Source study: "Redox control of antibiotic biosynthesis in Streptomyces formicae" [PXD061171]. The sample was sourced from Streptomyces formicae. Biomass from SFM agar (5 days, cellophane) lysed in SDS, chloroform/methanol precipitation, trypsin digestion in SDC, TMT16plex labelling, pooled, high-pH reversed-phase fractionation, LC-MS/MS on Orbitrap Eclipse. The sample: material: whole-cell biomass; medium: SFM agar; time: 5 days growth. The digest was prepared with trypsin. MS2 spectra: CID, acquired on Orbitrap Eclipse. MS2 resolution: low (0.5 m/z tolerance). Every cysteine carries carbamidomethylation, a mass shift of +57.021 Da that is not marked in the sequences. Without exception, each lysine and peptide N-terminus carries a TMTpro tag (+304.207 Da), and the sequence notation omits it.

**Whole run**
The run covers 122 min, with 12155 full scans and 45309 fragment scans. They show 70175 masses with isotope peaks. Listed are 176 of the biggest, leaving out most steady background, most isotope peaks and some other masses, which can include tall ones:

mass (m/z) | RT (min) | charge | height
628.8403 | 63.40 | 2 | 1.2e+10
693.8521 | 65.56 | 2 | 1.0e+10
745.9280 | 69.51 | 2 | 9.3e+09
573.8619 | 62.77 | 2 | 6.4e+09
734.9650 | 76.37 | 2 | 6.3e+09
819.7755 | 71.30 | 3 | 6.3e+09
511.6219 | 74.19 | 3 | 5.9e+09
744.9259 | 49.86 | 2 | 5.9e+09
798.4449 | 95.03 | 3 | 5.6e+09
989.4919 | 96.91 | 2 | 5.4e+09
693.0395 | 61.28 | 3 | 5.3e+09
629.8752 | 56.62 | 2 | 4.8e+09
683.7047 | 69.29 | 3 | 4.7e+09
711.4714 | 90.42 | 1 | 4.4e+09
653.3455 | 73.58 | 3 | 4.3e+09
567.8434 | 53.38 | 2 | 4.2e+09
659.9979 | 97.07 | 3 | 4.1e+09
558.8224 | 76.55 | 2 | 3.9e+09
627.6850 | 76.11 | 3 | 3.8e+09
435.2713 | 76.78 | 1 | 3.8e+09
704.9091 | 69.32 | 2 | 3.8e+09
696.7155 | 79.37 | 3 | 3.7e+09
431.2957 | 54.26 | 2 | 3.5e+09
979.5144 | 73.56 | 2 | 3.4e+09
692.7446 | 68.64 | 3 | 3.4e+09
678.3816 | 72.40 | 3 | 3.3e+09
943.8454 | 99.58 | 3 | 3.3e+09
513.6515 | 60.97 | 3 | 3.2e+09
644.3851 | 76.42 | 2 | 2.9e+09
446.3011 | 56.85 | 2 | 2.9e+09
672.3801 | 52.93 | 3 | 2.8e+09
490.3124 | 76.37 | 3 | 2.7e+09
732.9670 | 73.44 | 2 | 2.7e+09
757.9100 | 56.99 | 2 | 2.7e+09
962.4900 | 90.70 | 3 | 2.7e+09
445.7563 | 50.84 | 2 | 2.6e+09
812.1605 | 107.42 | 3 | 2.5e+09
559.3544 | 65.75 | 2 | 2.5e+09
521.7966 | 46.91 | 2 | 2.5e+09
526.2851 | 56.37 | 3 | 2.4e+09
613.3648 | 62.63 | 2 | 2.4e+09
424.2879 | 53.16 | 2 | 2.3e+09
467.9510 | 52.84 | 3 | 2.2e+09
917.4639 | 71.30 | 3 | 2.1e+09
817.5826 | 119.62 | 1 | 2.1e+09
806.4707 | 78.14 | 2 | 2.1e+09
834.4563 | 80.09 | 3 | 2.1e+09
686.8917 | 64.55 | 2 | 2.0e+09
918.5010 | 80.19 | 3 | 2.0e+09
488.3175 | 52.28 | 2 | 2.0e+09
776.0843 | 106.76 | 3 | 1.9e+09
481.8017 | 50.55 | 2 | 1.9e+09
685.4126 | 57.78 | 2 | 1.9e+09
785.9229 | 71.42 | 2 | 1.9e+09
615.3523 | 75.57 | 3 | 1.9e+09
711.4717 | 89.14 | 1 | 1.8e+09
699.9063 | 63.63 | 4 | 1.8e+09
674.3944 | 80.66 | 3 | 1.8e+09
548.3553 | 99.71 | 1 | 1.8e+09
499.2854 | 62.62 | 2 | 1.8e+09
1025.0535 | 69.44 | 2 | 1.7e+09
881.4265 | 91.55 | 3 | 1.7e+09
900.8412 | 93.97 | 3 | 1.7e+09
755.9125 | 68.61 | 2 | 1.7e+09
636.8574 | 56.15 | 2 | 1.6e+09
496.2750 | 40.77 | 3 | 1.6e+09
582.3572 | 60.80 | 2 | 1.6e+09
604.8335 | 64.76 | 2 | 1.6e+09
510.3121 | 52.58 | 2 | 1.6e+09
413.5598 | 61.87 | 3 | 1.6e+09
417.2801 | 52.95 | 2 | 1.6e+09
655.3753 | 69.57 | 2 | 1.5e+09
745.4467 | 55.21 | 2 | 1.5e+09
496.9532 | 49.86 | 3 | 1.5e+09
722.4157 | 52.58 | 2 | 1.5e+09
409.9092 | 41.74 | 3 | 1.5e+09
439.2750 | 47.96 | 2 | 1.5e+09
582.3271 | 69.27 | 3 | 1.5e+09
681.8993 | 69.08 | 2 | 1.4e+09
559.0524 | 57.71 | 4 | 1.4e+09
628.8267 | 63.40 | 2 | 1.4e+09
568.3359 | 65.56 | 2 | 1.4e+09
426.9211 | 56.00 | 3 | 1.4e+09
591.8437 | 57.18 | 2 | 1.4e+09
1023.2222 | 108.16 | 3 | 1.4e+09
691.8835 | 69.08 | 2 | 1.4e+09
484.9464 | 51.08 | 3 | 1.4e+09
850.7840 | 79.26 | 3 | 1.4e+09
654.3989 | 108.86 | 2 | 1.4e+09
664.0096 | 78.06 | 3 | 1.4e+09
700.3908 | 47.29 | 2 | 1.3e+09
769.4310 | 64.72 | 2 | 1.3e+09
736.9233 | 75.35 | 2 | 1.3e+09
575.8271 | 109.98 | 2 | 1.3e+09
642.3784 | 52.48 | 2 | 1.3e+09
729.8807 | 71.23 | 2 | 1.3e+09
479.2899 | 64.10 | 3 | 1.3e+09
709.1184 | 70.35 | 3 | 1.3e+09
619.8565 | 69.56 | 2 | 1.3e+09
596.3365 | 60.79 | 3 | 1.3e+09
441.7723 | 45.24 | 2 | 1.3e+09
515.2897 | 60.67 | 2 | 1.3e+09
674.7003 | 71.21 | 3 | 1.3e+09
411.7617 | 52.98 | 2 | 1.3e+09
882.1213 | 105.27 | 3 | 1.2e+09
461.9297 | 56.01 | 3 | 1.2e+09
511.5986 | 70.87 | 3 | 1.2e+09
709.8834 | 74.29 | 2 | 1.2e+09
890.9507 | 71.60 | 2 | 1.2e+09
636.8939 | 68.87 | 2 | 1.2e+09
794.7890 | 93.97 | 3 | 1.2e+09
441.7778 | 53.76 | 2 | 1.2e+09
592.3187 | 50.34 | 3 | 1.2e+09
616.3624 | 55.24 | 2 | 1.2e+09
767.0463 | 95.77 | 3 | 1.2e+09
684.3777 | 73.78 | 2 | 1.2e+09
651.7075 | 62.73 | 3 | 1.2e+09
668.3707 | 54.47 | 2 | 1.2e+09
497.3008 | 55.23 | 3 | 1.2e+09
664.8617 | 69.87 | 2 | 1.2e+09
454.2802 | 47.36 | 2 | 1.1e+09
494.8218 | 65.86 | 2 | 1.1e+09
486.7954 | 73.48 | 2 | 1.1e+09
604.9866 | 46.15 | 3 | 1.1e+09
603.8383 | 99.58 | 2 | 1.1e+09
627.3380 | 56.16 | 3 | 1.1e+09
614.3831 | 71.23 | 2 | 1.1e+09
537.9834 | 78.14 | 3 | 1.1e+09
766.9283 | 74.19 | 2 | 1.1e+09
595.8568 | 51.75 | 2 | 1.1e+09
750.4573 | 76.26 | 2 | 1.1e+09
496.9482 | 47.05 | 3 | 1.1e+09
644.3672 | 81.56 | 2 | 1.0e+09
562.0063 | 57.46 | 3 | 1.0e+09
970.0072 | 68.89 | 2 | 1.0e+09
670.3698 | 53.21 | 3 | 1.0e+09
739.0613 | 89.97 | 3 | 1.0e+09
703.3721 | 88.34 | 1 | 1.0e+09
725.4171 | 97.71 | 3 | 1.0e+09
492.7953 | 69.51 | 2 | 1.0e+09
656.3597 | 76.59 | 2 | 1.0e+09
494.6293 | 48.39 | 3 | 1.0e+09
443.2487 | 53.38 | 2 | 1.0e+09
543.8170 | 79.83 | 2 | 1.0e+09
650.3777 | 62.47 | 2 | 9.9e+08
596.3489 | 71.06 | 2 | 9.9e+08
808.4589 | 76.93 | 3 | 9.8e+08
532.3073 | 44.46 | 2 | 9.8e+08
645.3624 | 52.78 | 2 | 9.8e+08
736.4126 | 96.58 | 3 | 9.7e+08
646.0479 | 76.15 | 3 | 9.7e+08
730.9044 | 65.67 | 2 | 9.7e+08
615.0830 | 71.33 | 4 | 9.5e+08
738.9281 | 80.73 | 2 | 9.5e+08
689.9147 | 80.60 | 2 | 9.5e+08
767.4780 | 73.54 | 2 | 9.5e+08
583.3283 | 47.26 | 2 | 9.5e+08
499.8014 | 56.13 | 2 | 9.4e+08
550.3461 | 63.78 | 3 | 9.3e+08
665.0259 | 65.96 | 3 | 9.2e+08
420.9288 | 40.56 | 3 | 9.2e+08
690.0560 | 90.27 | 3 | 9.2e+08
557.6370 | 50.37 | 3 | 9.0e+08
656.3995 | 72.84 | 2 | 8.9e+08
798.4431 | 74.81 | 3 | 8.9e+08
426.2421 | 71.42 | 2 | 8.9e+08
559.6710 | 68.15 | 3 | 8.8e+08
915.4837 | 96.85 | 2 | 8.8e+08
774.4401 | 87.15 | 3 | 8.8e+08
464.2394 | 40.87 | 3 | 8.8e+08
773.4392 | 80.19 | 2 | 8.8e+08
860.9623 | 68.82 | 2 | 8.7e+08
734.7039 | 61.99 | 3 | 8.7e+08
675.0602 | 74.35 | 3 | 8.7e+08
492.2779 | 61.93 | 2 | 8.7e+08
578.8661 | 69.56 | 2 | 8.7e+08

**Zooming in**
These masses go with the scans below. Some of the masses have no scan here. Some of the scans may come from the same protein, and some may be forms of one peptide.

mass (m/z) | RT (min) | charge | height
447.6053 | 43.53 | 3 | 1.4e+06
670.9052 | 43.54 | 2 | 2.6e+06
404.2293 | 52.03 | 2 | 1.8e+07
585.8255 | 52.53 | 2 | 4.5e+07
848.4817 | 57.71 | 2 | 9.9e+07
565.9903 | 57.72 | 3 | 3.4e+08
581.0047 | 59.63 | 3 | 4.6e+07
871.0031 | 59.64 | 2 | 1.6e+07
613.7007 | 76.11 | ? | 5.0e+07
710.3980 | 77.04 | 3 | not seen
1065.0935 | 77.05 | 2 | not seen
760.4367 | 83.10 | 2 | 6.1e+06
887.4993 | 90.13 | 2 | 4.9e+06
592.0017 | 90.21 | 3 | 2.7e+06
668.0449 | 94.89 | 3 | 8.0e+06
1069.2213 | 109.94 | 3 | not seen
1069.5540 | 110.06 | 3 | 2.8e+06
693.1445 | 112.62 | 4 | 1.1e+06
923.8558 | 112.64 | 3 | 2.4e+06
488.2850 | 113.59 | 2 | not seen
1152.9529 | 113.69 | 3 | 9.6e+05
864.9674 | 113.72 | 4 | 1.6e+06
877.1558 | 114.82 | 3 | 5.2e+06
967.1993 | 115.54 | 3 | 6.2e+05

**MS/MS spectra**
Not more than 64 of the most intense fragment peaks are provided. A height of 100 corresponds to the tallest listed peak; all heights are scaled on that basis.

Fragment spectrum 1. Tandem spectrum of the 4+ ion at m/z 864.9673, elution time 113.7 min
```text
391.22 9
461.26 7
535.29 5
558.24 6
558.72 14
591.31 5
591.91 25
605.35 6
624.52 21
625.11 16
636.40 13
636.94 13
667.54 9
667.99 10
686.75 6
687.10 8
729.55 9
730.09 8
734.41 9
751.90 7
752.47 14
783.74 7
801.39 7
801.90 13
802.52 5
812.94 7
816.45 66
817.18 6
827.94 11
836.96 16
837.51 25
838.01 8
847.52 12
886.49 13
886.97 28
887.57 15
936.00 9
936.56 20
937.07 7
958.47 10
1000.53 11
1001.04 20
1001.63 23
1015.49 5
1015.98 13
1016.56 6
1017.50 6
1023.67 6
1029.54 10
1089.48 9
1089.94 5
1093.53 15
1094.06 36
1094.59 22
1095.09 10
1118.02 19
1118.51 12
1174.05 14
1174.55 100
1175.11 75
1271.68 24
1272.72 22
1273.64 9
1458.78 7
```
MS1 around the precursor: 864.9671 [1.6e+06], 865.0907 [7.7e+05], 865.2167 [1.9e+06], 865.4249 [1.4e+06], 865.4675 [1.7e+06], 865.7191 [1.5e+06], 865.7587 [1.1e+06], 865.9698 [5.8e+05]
Peak identities:
y_3	391.22
y_5	605.35
y_11^2	636.40
y_13^2	729.55
y_6	734.41
b_11^2	751.90
b_12^2	801.39
b_13^2	836.96
y_7	847.52
b_14^2	886.97
b_15^2	936.00
b_16^2	1001.04
b_17^2	1029.54
b_18^2	1094.06
y_10	1174.55
y_11	1271.68
y_11 13C	1272.72
Assignment: TVHYGIVAEEVVAVVEGEPVDLIETLSER
Estimated probability: 0.99

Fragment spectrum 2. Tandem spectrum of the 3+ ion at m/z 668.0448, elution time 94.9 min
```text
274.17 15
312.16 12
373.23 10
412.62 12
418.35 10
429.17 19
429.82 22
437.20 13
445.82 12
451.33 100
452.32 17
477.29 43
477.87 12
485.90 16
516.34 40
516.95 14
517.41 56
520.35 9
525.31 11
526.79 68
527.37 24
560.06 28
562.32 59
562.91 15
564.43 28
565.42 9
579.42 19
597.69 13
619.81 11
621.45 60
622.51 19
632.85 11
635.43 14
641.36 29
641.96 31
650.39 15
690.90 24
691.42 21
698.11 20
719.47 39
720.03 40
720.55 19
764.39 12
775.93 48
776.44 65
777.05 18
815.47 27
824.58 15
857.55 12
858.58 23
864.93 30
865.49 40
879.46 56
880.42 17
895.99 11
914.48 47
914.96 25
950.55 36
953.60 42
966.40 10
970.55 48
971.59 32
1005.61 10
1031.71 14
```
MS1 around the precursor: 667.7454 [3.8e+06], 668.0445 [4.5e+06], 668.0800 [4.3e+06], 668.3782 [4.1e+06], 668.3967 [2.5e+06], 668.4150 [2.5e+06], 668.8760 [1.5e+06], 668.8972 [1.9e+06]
Peak identities:
y_2	274.17
y_3	373.23
b_1	418.35
b_2	517.41
y_4	520.35
y_9^2	525.31
b_7^2	526.79
b_8^2	562.32
b_9^2	619.81
y_5	635.43
y_6	764.39
b_12^2	815.47
b_5	824.58
b_13^2	864.93
y_7	879.46
y_7 13C	880.42
b_14^2	914.48
y_8	950.55
b_6	953.60
Assignment: IVPPIEVADEDFVVR
Estimated probability: 0.99

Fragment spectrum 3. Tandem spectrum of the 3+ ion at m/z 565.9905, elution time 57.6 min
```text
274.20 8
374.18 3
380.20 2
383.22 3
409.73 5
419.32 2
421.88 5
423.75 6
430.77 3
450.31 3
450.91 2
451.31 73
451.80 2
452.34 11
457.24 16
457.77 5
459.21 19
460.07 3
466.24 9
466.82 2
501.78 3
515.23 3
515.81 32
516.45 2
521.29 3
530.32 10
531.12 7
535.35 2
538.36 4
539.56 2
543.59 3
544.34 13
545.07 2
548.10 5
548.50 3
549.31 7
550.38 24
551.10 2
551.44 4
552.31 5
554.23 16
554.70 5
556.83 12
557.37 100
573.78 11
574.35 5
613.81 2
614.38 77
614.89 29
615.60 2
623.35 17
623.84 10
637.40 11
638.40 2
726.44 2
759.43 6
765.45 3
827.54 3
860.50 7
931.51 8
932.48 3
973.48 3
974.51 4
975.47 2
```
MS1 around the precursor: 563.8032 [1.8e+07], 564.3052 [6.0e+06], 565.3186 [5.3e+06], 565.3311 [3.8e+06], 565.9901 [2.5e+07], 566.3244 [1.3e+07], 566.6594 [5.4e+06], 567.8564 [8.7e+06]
Peak identities:
b_5^2	430.77
y_1	451.31
b_6-18^2	457.24
b_6^2	466.24
b_7^2	530.32
y_2	550.38
b_8^2	573.78
b_9-18^2	614.38
y_9^2	614.89
b_9^2	623.35
y_3	637.40
y_3 13C	638.40
b_4	759.43
y_4	765.45
b_5	860.50
b_6	931.51
b_6 13C	932.48
Assignment: YAGYTAQSVK
Estimated probability: 0.99

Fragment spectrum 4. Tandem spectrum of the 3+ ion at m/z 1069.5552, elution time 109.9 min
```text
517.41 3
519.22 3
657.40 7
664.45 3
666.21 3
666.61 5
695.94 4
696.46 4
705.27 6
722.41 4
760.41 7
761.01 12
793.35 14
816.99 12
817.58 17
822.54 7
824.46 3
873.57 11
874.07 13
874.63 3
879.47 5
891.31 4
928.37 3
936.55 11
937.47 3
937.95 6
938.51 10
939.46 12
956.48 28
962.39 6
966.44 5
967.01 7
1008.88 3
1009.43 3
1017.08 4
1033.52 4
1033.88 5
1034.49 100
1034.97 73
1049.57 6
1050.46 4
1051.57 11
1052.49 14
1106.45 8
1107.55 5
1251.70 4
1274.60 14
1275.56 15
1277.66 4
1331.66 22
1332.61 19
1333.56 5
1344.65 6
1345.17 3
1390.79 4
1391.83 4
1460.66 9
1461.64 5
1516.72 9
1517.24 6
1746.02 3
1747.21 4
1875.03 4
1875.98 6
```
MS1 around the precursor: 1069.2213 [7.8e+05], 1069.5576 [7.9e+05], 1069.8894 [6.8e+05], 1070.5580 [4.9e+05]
Peak identities:
b_2	517.41
y_5	519.22
y_14-18^2	657.40
b_3	664.45
y_14^2	666.61
y_7	705.27
b_13^2	816.99
b_5	822.54
b_14^2	873.57
b_6	879.47
y_8	891.31
b_7	936.55
b_7 13C	937.47
b_15^2	938.51
y_9	962.39
b_8	1033.52
y_10	1049.57
y_10 13C	1050.46
y_11	1106.45
y_11 13C	1107.55
y_13	1274.60
b_10	1277.66
y_14	1331.66
y_14 13C	1332.61
y_27^2	1345.17
b_11	1390.79
b_11 13C	1391.83
y_15	1460.66
y_15 13C	1461.64
b_28^2	1516.72
b_14	1746.02
b_14 13C	1747.21
b_15	1875.03
Assignment: IVFSAGGPPFIELIEGPAGSAWDASEGAR at M+1
Estimated probability: 0.99

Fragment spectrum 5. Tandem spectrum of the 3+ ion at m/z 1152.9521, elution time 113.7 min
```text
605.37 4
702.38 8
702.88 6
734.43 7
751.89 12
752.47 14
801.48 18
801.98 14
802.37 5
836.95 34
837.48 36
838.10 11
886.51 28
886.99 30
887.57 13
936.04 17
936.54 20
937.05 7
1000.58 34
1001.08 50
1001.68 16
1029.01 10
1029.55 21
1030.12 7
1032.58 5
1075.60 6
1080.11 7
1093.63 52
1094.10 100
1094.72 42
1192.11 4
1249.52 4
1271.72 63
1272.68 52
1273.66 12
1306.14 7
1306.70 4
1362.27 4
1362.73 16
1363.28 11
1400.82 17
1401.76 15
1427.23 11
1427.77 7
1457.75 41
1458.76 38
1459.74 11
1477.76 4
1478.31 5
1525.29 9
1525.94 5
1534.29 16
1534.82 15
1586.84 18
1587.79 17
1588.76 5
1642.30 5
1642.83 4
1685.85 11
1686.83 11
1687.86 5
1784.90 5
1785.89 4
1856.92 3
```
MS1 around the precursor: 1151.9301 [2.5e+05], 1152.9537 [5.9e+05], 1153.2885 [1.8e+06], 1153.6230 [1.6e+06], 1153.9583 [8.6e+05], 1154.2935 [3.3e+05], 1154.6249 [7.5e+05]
The same neutral mass as scan 1, in a different charge state and at about the same time. Recurring here: that scan's b_14^2, b_15^2, b_16^2, b_17^2, b_18^2, y_5, y_6 and y_11.
Peak identities:
y_5	605.37
b_10^2	702.38
y_6	734.43
b_11^2	751.89
b_12^2	801.48
b_13^2	836.95
b_14^2	886.99
b_15^2	936.04
b_16^2	1000.58
b_17^2	1029.55
y_9	1075.60
b_18^2	1093.63
b_21^2	1249.52
y_11	1271.72
y_11 13C	1272.68
b_23^2	1362.73
y_12	1400.82
y_12 13C	1401.76
b_24^2	1427.23
y_13	1457.75
y_13 13C	1458.76
b_26^2	1534.29
y_14	1586.84
y_14 13C	1587.79
b_28^2	1642.30
y_15	1685.85
y_15 13C	1686.83
y_16	1784.90
y_16 13C	1785.89
Assignment: TVHYGIVAEEVVAVVEGEPVDLIETLSER
Estimated probability: 0.99

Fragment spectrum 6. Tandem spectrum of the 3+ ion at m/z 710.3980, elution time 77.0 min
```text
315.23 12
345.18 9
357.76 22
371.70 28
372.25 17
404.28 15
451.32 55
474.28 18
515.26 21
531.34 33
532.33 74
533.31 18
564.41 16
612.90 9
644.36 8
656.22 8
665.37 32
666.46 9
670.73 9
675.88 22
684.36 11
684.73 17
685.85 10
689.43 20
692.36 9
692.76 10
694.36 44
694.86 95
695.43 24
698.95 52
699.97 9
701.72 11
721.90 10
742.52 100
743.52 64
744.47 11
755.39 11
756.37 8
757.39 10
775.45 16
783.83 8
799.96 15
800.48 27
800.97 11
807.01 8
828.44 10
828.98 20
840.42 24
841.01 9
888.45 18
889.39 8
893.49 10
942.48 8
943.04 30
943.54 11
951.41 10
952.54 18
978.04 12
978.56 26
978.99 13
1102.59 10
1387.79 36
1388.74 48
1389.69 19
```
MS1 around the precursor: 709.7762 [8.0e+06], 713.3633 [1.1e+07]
Peak identities:
y_3	345.18
b_1	404.28
y_4	474.28
y_5	531.34
b_2	532.33
b_2 13C	533.31
y_6	644.36
y_13^2	694.36
b_4	742.52
y_7-18	755.39
b_13^2	828.44
y_8	888.45
y_8 13C	889.39
b_15^2	942.48
b_6	952.54
b_16^2	978.04
y_13	1387.79
Assignment: VQPIPITSTDEIGEVAR
Estimated probability: 0.99

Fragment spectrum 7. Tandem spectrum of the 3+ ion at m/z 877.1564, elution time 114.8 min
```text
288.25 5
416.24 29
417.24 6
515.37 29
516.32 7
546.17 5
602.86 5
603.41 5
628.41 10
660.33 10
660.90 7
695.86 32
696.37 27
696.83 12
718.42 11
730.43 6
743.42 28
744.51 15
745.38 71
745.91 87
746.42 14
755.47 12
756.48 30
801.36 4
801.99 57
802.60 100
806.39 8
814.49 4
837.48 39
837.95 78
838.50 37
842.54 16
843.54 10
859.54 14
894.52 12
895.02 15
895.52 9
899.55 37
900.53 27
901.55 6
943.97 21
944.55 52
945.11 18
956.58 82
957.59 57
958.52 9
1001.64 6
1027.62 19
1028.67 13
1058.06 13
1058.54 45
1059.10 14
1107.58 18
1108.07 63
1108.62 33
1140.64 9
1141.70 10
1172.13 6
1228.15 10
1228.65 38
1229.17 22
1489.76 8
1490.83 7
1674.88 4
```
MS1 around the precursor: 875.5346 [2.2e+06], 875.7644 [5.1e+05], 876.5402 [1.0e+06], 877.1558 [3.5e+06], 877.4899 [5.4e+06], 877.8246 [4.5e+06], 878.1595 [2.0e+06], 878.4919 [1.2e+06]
Peak identities:
y_2	288.25
y_3	416.24
y_3 13C	417.24
y_4	515.37
y_4 13C	516.32
b_8^2	602.86
y_5	628.41
b_9^2	660.33
b_10^2	695.86
b_4	718.42
y_6	743.42
y_6 13C	744.51
b_11^2	745.38
b_12^2	801.99
b_13^2	837.95
y_7	842.54
b_15^2	894.52
y_8	899.55
y_8 13C	900.53
b_16^2	943.97
b_6	944.55
y_9	956.58
y_9 13C	957.59
b_17^2	1001.64
y_10	1027.62
y_10 13C	1028.67
b_18^2	1058.54
b_19^2	1108.07
y_11	1140.64
b_20^2	1172.13
b_21^2	1228.65
b_11	1489.76
b_11 13C	1490.83
Assignment: QGDLPEFLDAVLAGGVDIVQLR
Estimated probability: 0.99

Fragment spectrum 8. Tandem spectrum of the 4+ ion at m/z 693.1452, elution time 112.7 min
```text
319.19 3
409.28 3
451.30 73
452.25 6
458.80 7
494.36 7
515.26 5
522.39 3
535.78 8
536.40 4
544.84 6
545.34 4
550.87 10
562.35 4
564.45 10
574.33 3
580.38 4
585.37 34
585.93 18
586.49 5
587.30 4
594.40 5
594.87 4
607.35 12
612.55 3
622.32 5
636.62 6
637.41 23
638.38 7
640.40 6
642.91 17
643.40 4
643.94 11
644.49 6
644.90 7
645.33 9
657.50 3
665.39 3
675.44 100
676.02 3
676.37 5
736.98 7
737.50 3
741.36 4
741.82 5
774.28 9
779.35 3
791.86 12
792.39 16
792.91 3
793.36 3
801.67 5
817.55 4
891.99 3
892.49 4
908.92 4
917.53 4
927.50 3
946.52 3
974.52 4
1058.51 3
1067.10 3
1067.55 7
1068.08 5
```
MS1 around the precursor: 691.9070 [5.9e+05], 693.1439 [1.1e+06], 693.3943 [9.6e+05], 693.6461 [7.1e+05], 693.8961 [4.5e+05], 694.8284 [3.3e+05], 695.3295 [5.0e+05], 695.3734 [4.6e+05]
Peak identities:
y_1	451.30
y_1 13C	452.25
y_2	637.41
y_2 13C	638.38
b_10^2	645.33
y_10^2	741.36
y_11^2	792.39
b_5	817.55
y_13^2	891.99
y_14^2	927.50
Assignment: NTLALVATVTTTEDVLDAWK
Estimated probability: 0.90

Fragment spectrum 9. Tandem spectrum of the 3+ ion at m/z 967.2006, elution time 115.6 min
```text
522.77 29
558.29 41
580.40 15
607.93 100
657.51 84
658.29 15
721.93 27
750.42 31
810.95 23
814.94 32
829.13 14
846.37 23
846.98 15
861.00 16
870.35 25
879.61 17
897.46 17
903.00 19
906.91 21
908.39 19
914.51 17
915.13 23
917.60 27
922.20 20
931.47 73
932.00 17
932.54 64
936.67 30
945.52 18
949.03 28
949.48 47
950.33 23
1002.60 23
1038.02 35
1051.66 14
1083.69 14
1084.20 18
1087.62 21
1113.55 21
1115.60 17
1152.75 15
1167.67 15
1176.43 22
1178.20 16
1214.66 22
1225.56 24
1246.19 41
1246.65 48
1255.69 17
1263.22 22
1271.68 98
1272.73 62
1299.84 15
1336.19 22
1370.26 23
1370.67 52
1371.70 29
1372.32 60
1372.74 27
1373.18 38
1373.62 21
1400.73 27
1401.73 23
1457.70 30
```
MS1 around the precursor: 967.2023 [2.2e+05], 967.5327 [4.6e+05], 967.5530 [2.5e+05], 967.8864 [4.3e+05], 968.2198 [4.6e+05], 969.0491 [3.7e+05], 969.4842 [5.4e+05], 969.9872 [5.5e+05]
Against scan 5, the neutral mass is about 557.25 Da lighter. The peaks in common include scan 5's y_11, y_12 and y_13. Moved by the same mass, divided by the ion's charge: scan 5's b_18^2 to 814.94 (b_13^2 here), b_26^2 to 1255.69 (b_21^2 here).
Peak identities:
b_12^2	750.42
b_13^2	814.94
b_5	846.37
a_6	917.60
b_6	945.52
b_8	1115.60
b_9	1214.66
b_21-18^2	1246.19
b_21^2	1255.69
y_11	1271.68
y_11 13C	1272.73
y_12	1400.73
y_12 13C	1401.73
y_13	1457.70
Assignment: IVAEEVVAVVEGEPVDLIETLSER
Estimated probability: 0.90

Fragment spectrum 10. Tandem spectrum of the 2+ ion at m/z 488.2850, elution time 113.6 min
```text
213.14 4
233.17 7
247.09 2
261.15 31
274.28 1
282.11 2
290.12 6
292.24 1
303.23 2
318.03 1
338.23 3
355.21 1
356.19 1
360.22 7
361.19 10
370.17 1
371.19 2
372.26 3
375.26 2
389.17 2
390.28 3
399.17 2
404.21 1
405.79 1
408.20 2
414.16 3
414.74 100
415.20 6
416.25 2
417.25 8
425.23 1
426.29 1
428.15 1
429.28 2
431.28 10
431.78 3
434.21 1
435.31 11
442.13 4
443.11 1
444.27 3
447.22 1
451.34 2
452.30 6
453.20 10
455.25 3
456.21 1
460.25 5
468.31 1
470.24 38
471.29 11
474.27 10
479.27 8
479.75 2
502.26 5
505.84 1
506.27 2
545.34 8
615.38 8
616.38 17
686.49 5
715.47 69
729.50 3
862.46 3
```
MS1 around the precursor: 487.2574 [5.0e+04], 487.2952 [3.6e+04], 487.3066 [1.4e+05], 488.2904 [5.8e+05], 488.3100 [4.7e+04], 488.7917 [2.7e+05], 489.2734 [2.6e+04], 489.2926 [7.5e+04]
Peak identities: none made
Assignment: none found

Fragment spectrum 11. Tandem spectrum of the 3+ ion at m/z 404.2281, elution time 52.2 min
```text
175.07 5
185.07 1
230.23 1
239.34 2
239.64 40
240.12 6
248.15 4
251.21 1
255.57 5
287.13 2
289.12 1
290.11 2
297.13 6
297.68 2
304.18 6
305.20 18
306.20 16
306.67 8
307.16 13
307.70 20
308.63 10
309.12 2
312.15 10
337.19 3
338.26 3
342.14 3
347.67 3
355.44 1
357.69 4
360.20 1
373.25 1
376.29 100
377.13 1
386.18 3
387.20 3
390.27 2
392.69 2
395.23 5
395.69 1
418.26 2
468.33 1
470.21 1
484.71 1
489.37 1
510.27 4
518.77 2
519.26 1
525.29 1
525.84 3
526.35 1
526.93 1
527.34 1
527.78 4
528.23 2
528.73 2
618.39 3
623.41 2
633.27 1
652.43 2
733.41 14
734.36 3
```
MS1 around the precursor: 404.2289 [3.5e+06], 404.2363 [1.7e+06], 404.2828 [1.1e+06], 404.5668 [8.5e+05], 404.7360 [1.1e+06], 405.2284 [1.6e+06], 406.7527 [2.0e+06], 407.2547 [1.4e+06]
Peak identities: none made
Assignment: none found

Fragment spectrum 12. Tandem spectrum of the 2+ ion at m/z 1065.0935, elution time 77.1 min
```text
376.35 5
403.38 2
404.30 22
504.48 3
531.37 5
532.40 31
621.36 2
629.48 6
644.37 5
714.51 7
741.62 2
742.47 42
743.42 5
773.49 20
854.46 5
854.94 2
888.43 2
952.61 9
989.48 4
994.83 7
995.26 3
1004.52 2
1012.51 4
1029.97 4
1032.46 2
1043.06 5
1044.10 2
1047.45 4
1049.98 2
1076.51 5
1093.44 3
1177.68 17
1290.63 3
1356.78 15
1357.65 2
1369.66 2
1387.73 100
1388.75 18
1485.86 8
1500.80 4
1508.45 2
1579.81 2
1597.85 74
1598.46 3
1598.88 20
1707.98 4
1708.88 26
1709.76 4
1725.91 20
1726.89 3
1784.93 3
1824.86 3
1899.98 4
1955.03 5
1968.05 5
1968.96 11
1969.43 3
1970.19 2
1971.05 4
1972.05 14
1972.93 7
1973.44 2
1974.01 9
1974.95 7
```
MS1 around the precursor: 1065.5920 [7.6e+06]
The same neutral mass as scan 6, in a different charge state and at about the same time. The peaks in common include scan 6's b_1, b_2, b_4, b_6, y_5, y_6, y_8 and y_13.
Peak identities:
a_1	376.35
b_1	404.30
a_2	504.48
y_5	531.37
b_2	532.40
b_3	629.48
y_6	644.37
a_4	714.51
b_4	742.47
b_4 13C	743.42
y_7	773.49
y_16-18^2	854.46
y_8	888.43
b_6	952.61
y_9	989.48
y_10	1076.51
y_11	1177.68
y_12	1290.63
b_10	1356.78
b_10 13C	1357.65
y_13-18	1369.66
y_13	1387.73
y_13 13C	1388.75
b_11	1485.86
y_14	1500.80
y_15-18	1579.81
y_15	1597.85
y_16-18	1707.98
y_16-17	1708.88
y_16-17 13C	1709.76
y_16	1725.91
y_16 13C	1726.89
b_14	1784.93
b_16	1955.03
Assignment: VQPIPITSTDEIGEVAR
Estimated probability: 0.99

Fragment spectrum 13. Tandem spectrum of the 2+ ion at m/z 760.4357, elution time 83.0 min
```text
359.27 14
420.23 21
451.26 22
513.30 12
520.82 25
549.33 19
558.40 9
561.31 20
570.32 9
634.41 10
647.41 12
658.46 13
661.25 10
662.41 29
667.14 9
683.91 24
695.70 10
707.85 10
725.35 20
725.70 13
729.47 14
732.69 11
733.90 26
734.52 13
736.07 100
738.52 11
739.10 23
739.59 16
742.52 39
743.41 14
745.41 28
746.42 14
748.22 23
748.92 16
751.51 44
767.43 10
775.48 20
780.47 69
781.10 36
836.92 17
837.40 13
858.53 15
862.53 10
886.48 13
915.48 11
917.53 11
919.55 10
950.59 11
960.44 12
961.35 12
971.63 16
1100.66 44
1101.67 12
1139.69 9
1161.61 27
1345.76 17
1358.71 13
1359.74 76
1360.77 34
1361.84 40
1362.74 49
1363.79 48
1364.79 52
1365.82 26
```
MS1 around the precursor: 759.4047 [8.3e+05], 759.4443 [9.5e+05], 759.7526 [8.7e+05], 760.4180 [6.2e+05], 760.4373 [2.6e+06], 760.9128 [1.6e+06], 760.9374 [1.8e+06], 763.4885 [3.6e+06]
Peak identities:
y_3	359.27
b_1	420.23
b_2	549.33
a_3	634.41
y_6	658.46
b_3	662.41
y_7	745.41
y_7 13C	746.42
precursor-18^2	751.51
b_4	775.48
y_8	858.53
b_5	862.53
b_6	919.55
y_9	971.63
y_10	1100.66
y_10 13C	1101.67
b_8	1161.61
b_10	1345.76
Assignment: DELISGLELAR
Estimated probability: 0.99

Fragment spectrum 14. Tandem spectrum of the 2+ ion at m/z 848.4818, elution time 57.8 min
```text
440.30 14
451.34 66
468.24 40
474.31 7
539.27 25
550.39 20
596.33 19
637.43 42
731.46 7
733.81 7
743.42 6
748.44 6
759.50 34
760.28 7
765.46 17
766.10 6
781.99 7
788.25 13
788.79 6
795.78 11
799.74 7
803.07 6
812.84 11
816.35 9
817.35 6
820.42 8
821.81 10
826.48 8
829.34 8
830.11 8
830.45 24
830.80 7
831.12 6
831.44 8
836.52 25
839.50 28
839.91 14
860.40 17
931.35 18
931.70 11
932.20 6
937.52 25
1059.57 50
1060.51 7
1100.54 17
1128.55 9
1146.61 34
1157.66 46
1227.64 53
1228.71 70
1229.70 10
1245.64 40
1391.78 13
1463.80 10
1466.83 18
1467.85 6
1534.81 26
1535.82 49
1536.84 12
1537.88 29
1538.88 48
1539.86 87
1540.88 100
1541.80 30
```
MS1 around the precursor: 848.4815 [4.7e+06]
Same neutral mass as scan 3, at another charge and at about the same time. Shared peaks include that scan's b_4, b_5, b_6, y_1, y_2, y_3 and y_4.
Peak identities:
a_1	440.30
y_1	451.34
b_1	468.24
b_2	539.27
y_2	550.39
b_3	596.33
y_3	637.43
a_4	731.46
y_4-17	748.44
b_4	759.50
y_4	765.46
y_5	836.52
precursor-18^2	839.50
b_5	860.40
b_6	931.35
y_6	937.52
b_7	1059.57
b_7 13C	1060.51
y_7	1100.54
b_8-18	1128.55
b_8	1146.61
y_8	1157.66
b_9-18	1227.64
y_9	1228.71
y_9 13C	1229.70
b_9	1245.64
Assignment: YAGYTAQSVK
Estimated probability: 0.99

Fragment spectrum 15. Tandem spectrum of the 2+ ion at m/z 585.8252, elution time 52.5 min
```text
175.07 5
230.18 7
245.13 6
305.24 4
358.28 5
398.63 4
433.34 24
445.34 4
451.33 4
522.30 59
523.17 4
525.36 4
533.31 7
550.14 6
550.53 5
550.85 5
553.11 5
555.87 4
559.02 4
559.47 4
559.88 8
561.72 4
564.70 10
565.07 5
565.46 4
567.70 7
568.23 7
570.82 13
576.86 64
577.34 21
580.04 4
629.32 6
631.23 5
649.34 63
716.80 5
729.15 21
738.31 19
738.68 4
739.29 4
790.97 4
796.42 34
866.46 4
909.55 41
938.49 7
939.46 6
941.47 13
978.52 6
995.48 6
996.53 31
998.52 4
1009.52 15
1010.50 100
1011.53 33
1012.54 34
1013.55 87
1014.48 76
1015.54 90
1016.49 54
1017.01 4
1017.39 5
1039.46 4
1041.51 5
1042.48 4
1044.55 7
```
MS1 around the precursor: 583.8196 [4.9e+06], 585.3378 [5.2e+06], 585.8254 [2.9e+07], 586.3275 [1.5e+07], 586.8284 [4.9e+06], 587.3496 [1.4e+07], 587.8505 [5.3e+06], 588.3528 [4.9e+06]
Peak identities:
y_1	175.07
y_2-17	245.13
y_3-17	358.28
b_1	433.34
y_4	522.30
y_4 13C	523.17
precursor-18^2	576.86
b_3	649.34
y_6	738.31
b_4	796.42
b_5	909.55
b_6-18	978.52
b_6	996.53
Assignment: QSEFLSR
Estimated probability: 0.95

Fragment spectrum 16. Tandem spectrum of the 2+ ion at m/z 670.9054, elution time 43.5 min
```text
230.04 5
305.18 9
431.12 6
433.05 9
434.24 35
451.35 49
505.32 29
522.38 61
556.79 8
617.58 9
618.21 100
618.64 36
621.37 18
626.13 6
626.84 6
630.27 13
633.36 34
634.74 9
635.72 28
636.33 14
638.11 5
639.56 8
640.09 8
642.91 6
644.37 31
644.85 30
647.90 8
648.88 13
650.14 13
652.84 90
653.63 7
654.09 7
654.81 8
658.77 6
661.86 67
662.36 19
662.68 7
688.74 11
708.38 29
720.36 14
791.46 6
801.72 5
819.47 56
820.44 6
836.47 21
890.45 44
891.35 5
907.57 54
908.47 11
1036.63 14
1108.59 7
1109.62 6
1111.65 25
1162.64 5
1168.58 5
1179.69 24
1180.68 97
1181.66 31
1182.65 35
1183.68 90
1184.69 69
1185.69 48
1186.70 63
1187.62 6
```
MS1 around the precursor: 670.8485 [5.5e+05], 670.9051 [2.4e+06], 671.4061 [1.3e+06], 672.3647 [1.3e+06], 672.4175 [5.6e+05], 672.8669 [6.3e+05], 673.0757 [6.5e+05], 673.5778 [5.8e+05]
Peak identities:
b_1	434.24
y_1	451.35
b_2	505.32
y_2	522.38
y_3	621.37
b_3	633.36
precursor-18^2	661.86
y_4	708.38
b_4	720.36
a_5	791.46
b_5	819.47
b_5 13C	820.44
y_5	836.47
b_6	890.45
b_6 13C	891.35
y_6	907.57
y_6 13C	908.47
Assignment: EAQSVAK
Estimated probability: 0.99

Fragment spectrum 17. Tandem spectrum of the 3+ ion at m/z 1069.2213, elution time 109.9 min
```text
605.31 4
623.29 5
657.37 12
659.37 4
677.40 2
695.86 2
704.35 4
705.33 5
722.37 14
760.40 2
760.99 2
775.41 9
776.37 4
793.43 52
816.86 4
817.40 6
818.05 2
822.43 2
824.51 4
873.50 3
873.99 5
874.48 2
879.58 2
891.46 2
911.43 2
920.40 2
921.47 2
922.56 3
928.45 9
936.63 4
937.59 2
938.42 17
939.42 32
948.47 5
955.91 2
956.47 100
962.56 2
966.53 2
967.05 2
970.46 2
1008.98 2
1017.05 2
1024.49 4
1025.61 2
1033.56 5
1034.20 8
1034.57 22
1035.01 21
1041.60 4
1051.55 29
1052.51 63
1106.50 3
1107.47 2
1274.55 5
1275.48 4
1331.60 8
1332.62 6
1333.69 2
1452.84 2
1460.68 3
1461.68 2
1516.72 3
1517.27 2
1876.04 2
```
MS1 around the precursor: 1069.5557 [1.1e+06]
Peak identities:
y_14-18^2	657.37
y_7	705.33
b_5	822.43
b_6	879.58
y_8	891.46
b_7	936.63
b_7 13C	937.59
b_15^2	938.42
y_19-17^2 or y_19-18^2	956.47
b_8	1033.56
b_18-18^2	1041.60
y_11	1106.50
y_11 13C	1107.47
y_13	1274.55
y_13 13C	1275.48
y_14	1331.60
y_14 13C	1332.62
y_15	1460.68
y_15 13C	1461.68
Assignment: IVFSAGGPPFIELIEGPAGSAWDASEGAR
Estimated probability: 0.90

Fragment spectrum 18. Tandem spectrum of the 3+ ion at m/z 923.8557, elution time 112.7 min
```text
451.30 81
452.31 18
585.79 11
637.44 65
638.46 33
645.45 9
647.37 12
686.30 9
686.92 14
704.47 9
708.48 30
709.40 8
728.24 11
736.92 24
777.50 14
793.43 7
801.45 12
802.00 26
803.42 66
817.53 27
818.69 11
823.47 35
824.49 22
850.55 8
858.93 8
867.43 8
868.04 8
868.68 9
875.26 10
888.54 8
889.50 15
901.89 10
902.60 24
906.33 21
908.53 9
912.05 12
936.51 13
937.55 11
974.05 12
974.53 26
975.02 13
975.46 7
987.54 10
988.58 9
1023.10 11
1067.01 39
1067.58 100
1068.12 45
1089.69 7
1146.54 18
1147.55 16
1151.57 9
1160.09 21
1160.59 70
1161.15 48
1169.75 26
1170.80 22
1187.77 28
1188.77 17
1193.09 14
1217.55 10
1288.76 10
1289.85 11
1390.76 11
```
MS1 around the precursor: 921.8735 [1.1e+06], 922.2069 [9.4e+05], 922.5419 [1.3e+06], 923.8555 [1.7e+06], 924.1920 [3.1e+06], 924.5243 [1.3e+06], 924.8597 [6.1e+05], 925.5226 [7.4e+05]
Same neutral mass as scan 8, in a different charge state and at about the same time. Shared peaks include scan 8's b_5, y_1 and y_2.
Peak identities:
y_1	451.30
y_1 13C	452.31
y_2	637.44
y_2 13C	638.46
b_4	704.47
y_3	708.48
y_3 13C	709.40
b_12-18^2	736.92
b_13-18^2	801.45
b_5	817.53
b_5 13C	818.69
y_4	823.47
y_4 13C	824.49
b_14-18^2	858.93
b_14^2	868.04
a_6	888.54
b_15-18^2	908.53
y_5	936.51
b_16^2	974.53
b_7	987.54
b_18^2	1067.58
b_19^2	1160.59
b_9-18	1169.75
b_9-18 13C	1170.80
b_9	1187.77
b_9 13C	1188.77
b_10	1288.76
Assignment: NTLALVATVTTTEDVLDAWK
Estimated probability: 0.99

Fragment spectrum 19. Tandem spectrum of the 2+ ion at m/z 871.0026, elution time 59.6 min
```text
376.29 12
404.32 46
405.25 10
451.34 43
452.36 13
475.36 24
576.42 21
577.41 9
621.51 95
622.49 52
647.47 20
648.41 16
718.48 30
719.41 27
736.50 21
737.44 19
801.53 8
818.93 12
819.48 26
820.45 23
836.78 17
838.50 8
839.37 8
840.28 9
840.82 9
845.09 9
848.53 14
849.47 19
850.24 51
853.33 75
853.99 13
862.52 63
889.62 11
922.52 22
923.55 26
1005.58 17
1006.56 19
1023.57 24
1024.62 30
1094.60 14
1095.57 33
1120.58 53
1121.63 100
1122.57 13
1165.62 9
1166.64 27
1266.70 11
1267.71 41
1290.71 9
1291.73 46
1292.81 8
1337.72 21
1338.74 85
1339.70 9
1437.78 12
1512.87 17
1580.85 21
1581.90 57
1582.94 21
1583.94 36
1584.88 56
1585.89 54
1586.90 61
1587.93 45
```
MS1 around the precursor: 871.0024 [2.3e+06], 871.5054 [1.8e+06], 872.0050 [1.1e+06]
Peak identities:
a_1	376.29
b_1	404.32
b_1 13C	405.25
y_1	451.34
y_1 13C	452.36
b_2	475.36
b_3	576.42
b_3 13C	577.41
y_3	621.51
b_4	647.47
b_5	718.48
y_4	736.50
b_6-18	801.53
b_6	819.48
y_5-17 or a_7	848.53
y_6	922.52
b_8	1005.58
y_7-17	1006.56
y_7	1023.57
y_8	1094.60
b_9	1120.58
y_9	1165.62
y_10	1266.70
b_11	1290.71
y_11	1337.72
Assignment: VATAATGEDGLK
Estimated probability: 0.99

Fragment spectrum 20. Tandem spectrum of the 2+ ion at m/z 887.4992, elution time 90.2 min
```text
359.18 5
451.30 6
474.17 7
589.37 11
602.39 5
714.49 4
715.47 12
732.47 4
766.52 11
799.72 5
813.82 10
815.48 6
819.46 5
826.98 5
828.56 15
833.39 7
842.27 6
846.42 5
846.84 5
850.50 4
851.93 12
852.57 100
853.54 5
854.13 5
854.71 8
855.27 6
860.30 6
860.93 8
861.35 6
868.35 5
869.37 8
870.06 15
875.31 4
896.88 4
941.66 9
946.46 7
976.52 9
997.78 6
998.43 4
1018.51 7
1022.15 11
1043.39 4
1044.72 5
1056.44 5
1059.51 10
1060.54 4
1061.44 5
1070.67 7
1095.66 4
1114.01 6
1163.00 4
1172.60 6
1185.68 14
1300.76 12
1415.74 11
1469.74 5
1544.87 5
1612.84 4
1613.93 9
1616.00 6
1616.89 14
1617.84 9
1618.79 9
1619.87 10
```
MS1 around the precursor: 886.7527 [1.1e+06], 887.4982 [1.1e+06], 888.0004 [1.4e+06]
Peak identities:
y_3	359.18
y_4	474.17
y_5	589.37
b_3	602.39
b_4	715.47
y_7-18	815.48
b_5	828.56
y_7	833.39
b_6	941.66
y_8	946.46
y_9	1059.51
y_9 13C	1060.54
b_7	1070.67
y_10	1172.60
b_8	1185.68
b_9	1300.76
b_10	1415.74
b_11-17	1469.74
Assignment: PSLLLIEDDDAIR
Estimated probability: 0.99

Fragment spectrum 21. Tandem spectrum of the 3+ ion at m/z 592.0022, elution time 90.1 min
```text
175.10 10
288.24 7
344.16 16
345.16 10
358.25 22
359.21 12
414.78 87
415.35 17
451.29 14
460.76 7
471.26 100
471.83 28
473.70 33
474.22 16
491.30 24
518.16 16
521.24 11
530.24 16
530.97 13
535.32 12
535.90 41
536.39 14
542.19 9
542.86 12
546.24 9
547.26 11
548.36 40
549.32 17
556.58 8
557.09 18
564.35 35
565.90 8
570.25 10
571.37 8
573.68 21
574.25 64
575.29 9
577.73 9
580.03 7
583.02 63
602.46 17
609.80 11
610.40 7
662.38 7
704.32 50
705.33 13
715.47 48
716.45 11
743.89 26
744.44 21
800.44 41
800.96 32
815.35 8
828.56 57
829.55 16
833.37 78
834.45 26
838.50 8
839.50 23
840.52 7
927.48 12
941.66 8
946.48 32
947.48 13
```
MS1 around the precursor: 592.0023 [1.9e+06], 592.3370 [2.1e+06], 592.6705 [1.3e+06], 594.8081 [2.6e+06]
Same neutral mass as scan 20, at another charge and at about the same time. The peaks in common include scan 20's b_3, b_4, b_5, b_6, y_3, y_4, y_7 and y_8.
Peak identities:
y_1	175.10
y_2	288.24
y_3	359.21
b_6^2 or b_2-18	471.26
y_8^2	473.70
y_4	474.22
y_9^2	530.24
b_7^2	535.90
a_3	574.25
b_3	602.46
y_6	704.32
y_6 13C	705.33
b_4	715.47
b_4 13C	716.45
b_11^2	743.89
b_12^2	800.44
y_7-18	815.35
b_5	828.56
b_5 13C	829.55
y_7	833.37
y_7 13C	834.45
b_6	941.66
y_8	946.48
y_8 13C	947.48
Assignment: PSLLLIEDDDAIR
Estimated probability: 0.99

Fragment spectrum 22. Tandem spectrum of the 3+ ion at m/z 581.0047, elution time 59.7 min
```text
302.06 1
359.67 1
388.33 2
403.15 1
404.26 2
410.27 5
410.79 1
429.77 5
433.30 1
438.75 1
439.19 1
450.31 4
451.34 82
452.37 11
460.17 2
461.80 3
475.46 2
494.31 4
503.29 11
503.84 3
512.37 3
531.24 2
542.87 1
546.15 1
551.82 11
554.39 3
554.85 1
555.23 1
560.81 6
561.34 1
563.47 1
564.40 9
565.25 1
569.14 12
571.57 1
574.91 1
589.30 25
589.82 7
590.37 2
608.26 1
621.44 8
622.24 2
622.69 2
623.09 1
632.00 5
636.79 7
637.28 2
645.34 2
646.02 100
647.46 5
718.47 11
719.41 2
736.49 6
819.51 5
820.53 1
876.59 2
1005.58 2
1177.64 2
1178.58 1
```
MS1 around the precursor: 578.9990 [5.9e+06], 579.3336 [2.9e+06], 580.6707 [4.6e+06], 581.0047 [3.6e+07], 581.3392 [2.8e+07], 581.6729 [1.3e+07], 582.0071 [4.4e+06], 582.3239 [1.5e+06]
Same neutral mass as scan 19, in a different charge state and at about the same time. The peaks in common include scan 19's b_4, b_5, b_6, y_1, y_3 and y_4.
Peak identities:
b_6^2	410.27
b_7-18^2	429.77
y_1	451.34
y_1 13C	452.37
y_6^2	461.80
b_8-18^2	494.31
b_8^2 or y_7-18^2	503.29
y_7^2	512.37
b_9-18^2	551.82
b_9^2	560.81
y_2	564.40
y_2 13C	565.25
b_10^2	589.30
y_3	621.44
b_11-18^2	636.79
b_11^2	646.02
b_4	647.46
b_5	718.47
y_4	736.49
b_6	819.51
b_6 13C	820.53
b_10	1177.64
b_10 13C	1178.58
Assignment: VATAATGEDGLK
Estimated probability: 0.99

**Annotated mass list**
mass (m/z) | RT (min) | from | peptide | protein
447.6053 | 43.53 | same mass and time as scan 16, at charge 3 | EAQSVAK | non-specific serine/threonine protein kinase (A0A291QCC8)
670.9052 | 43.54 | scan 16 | EAQSVAK | non-specific serine/threonine protein kinase (A0A291QCC8)
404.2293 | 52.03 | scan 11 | unlabelled | -
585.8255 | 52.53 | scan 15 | QSEFLSR | VOC domain-containing protein (A0A291QNR7)
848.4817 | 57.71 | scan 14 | YAGYTAQSVK | Calcium-binding protein (A0A291QAC4)
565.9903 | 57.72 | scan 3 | YAGYTAQSVK | Calcium-binding protein (A0A291QAC4)
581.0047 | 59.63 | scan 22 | VATAATGEDGLK | Putative two-component system response regulator (A0A291QEZ7)
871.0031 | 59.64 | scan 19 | VATAATGEDGLK | Putative two-component system response regulator (A0A291QEZ7)
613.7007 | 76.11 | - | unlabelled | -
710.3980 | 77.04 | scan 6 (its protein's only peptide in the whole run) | VQPIPITSTDEIGEVAR | histidine kinase (A0A291QGU8) (rests on one peptide)
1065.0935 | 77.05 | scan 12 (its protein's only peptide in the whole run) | VQPIPITSTDEIGEVAR | histidine kinase (A0A291QGU8) (rests on one peptide)
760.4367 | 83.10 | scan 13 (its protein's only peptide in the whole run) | DELISGLELAR | Putative ntegral membrane protein (A0A291QEN4) (rests on one peptide)
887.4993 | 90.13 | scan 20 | PSLLLIEDDDAIR | Putative two-component system response regulator (A0A291QEZ7)
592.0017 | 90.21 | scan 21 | PSLLLIEDDDAIR | Putative two-component system response regulator (A0A291QEZ7)
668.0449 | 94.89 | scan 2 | IVPPIEVADEDFVVR | Isochorismatase (A0A291Q3K7)
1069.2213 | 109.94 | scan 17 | IVFSAGGPPFIELIEGPAGSAWDASEGAR | VOC domain-containing protein (A0A291QNR7)
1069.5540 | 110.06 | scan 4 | IVFSAGGPPFIELIEGPAGSAWDASEGAR at M+1 | VOC domain-containing protein (A0A291QNR7)
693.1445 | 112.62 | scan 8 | NTLALVATVTTTEDVLDAWK | Isochorismatase (A0A291Q3K7)
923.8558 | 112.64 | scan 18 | NTLALVATVTTTEDVLDAWK | Isochorismatase (A0A291Q3K7)
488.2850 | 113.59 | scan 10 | unlabelled | -
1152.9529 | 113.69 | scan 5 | TVHYGIVAEEVVAVVEGEPVDLIETLSER | 7,8-dihydroneopterin aldolase (A0A291QDB3)
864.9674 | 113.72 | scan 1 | TVHYGIVAEEVVAVVEGEPVDLIETLSER | 7,8-dihydroneopterin aldolase (A0A291QDB3)
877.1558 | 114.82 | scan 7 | QGDLPEFLDAVLAGGVDIVQLR | thiE
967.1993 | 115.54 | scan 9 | IVAEEVVAVVEGEPVDLIETLSER | 7,8-dihydroneopterin aldolase (A0A291QDB3)

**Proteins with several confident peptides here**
- Scans 1, 5 and 9: 2 peptides of 7,8-dihydroneopterin aldolase (KY5_4456c, A0A291QDB3). These scans cover residues 50-78 of its 119 residues.
- Scans 2, 8 and 18: 2 peptides of Isochorismatase (KY5_1085c, A0A291Q3K7). These scans cover residues 104-118 and 189-208 of its 211 residues.
- Scans 4, 15 and 17: 2 peptides of VOC domain-containing protein (KY5_0006, A0A291QNR7). These scans cover residues 44-72 and 128-134 of its 151 residues.
- Scans 19, 20, 21 and 22: 2 peptides of Putative two-component system response regulator (KY5_5036c, A0A291QEZ7). These scans cover residues 5-17 and 31-42 of its 228 residues.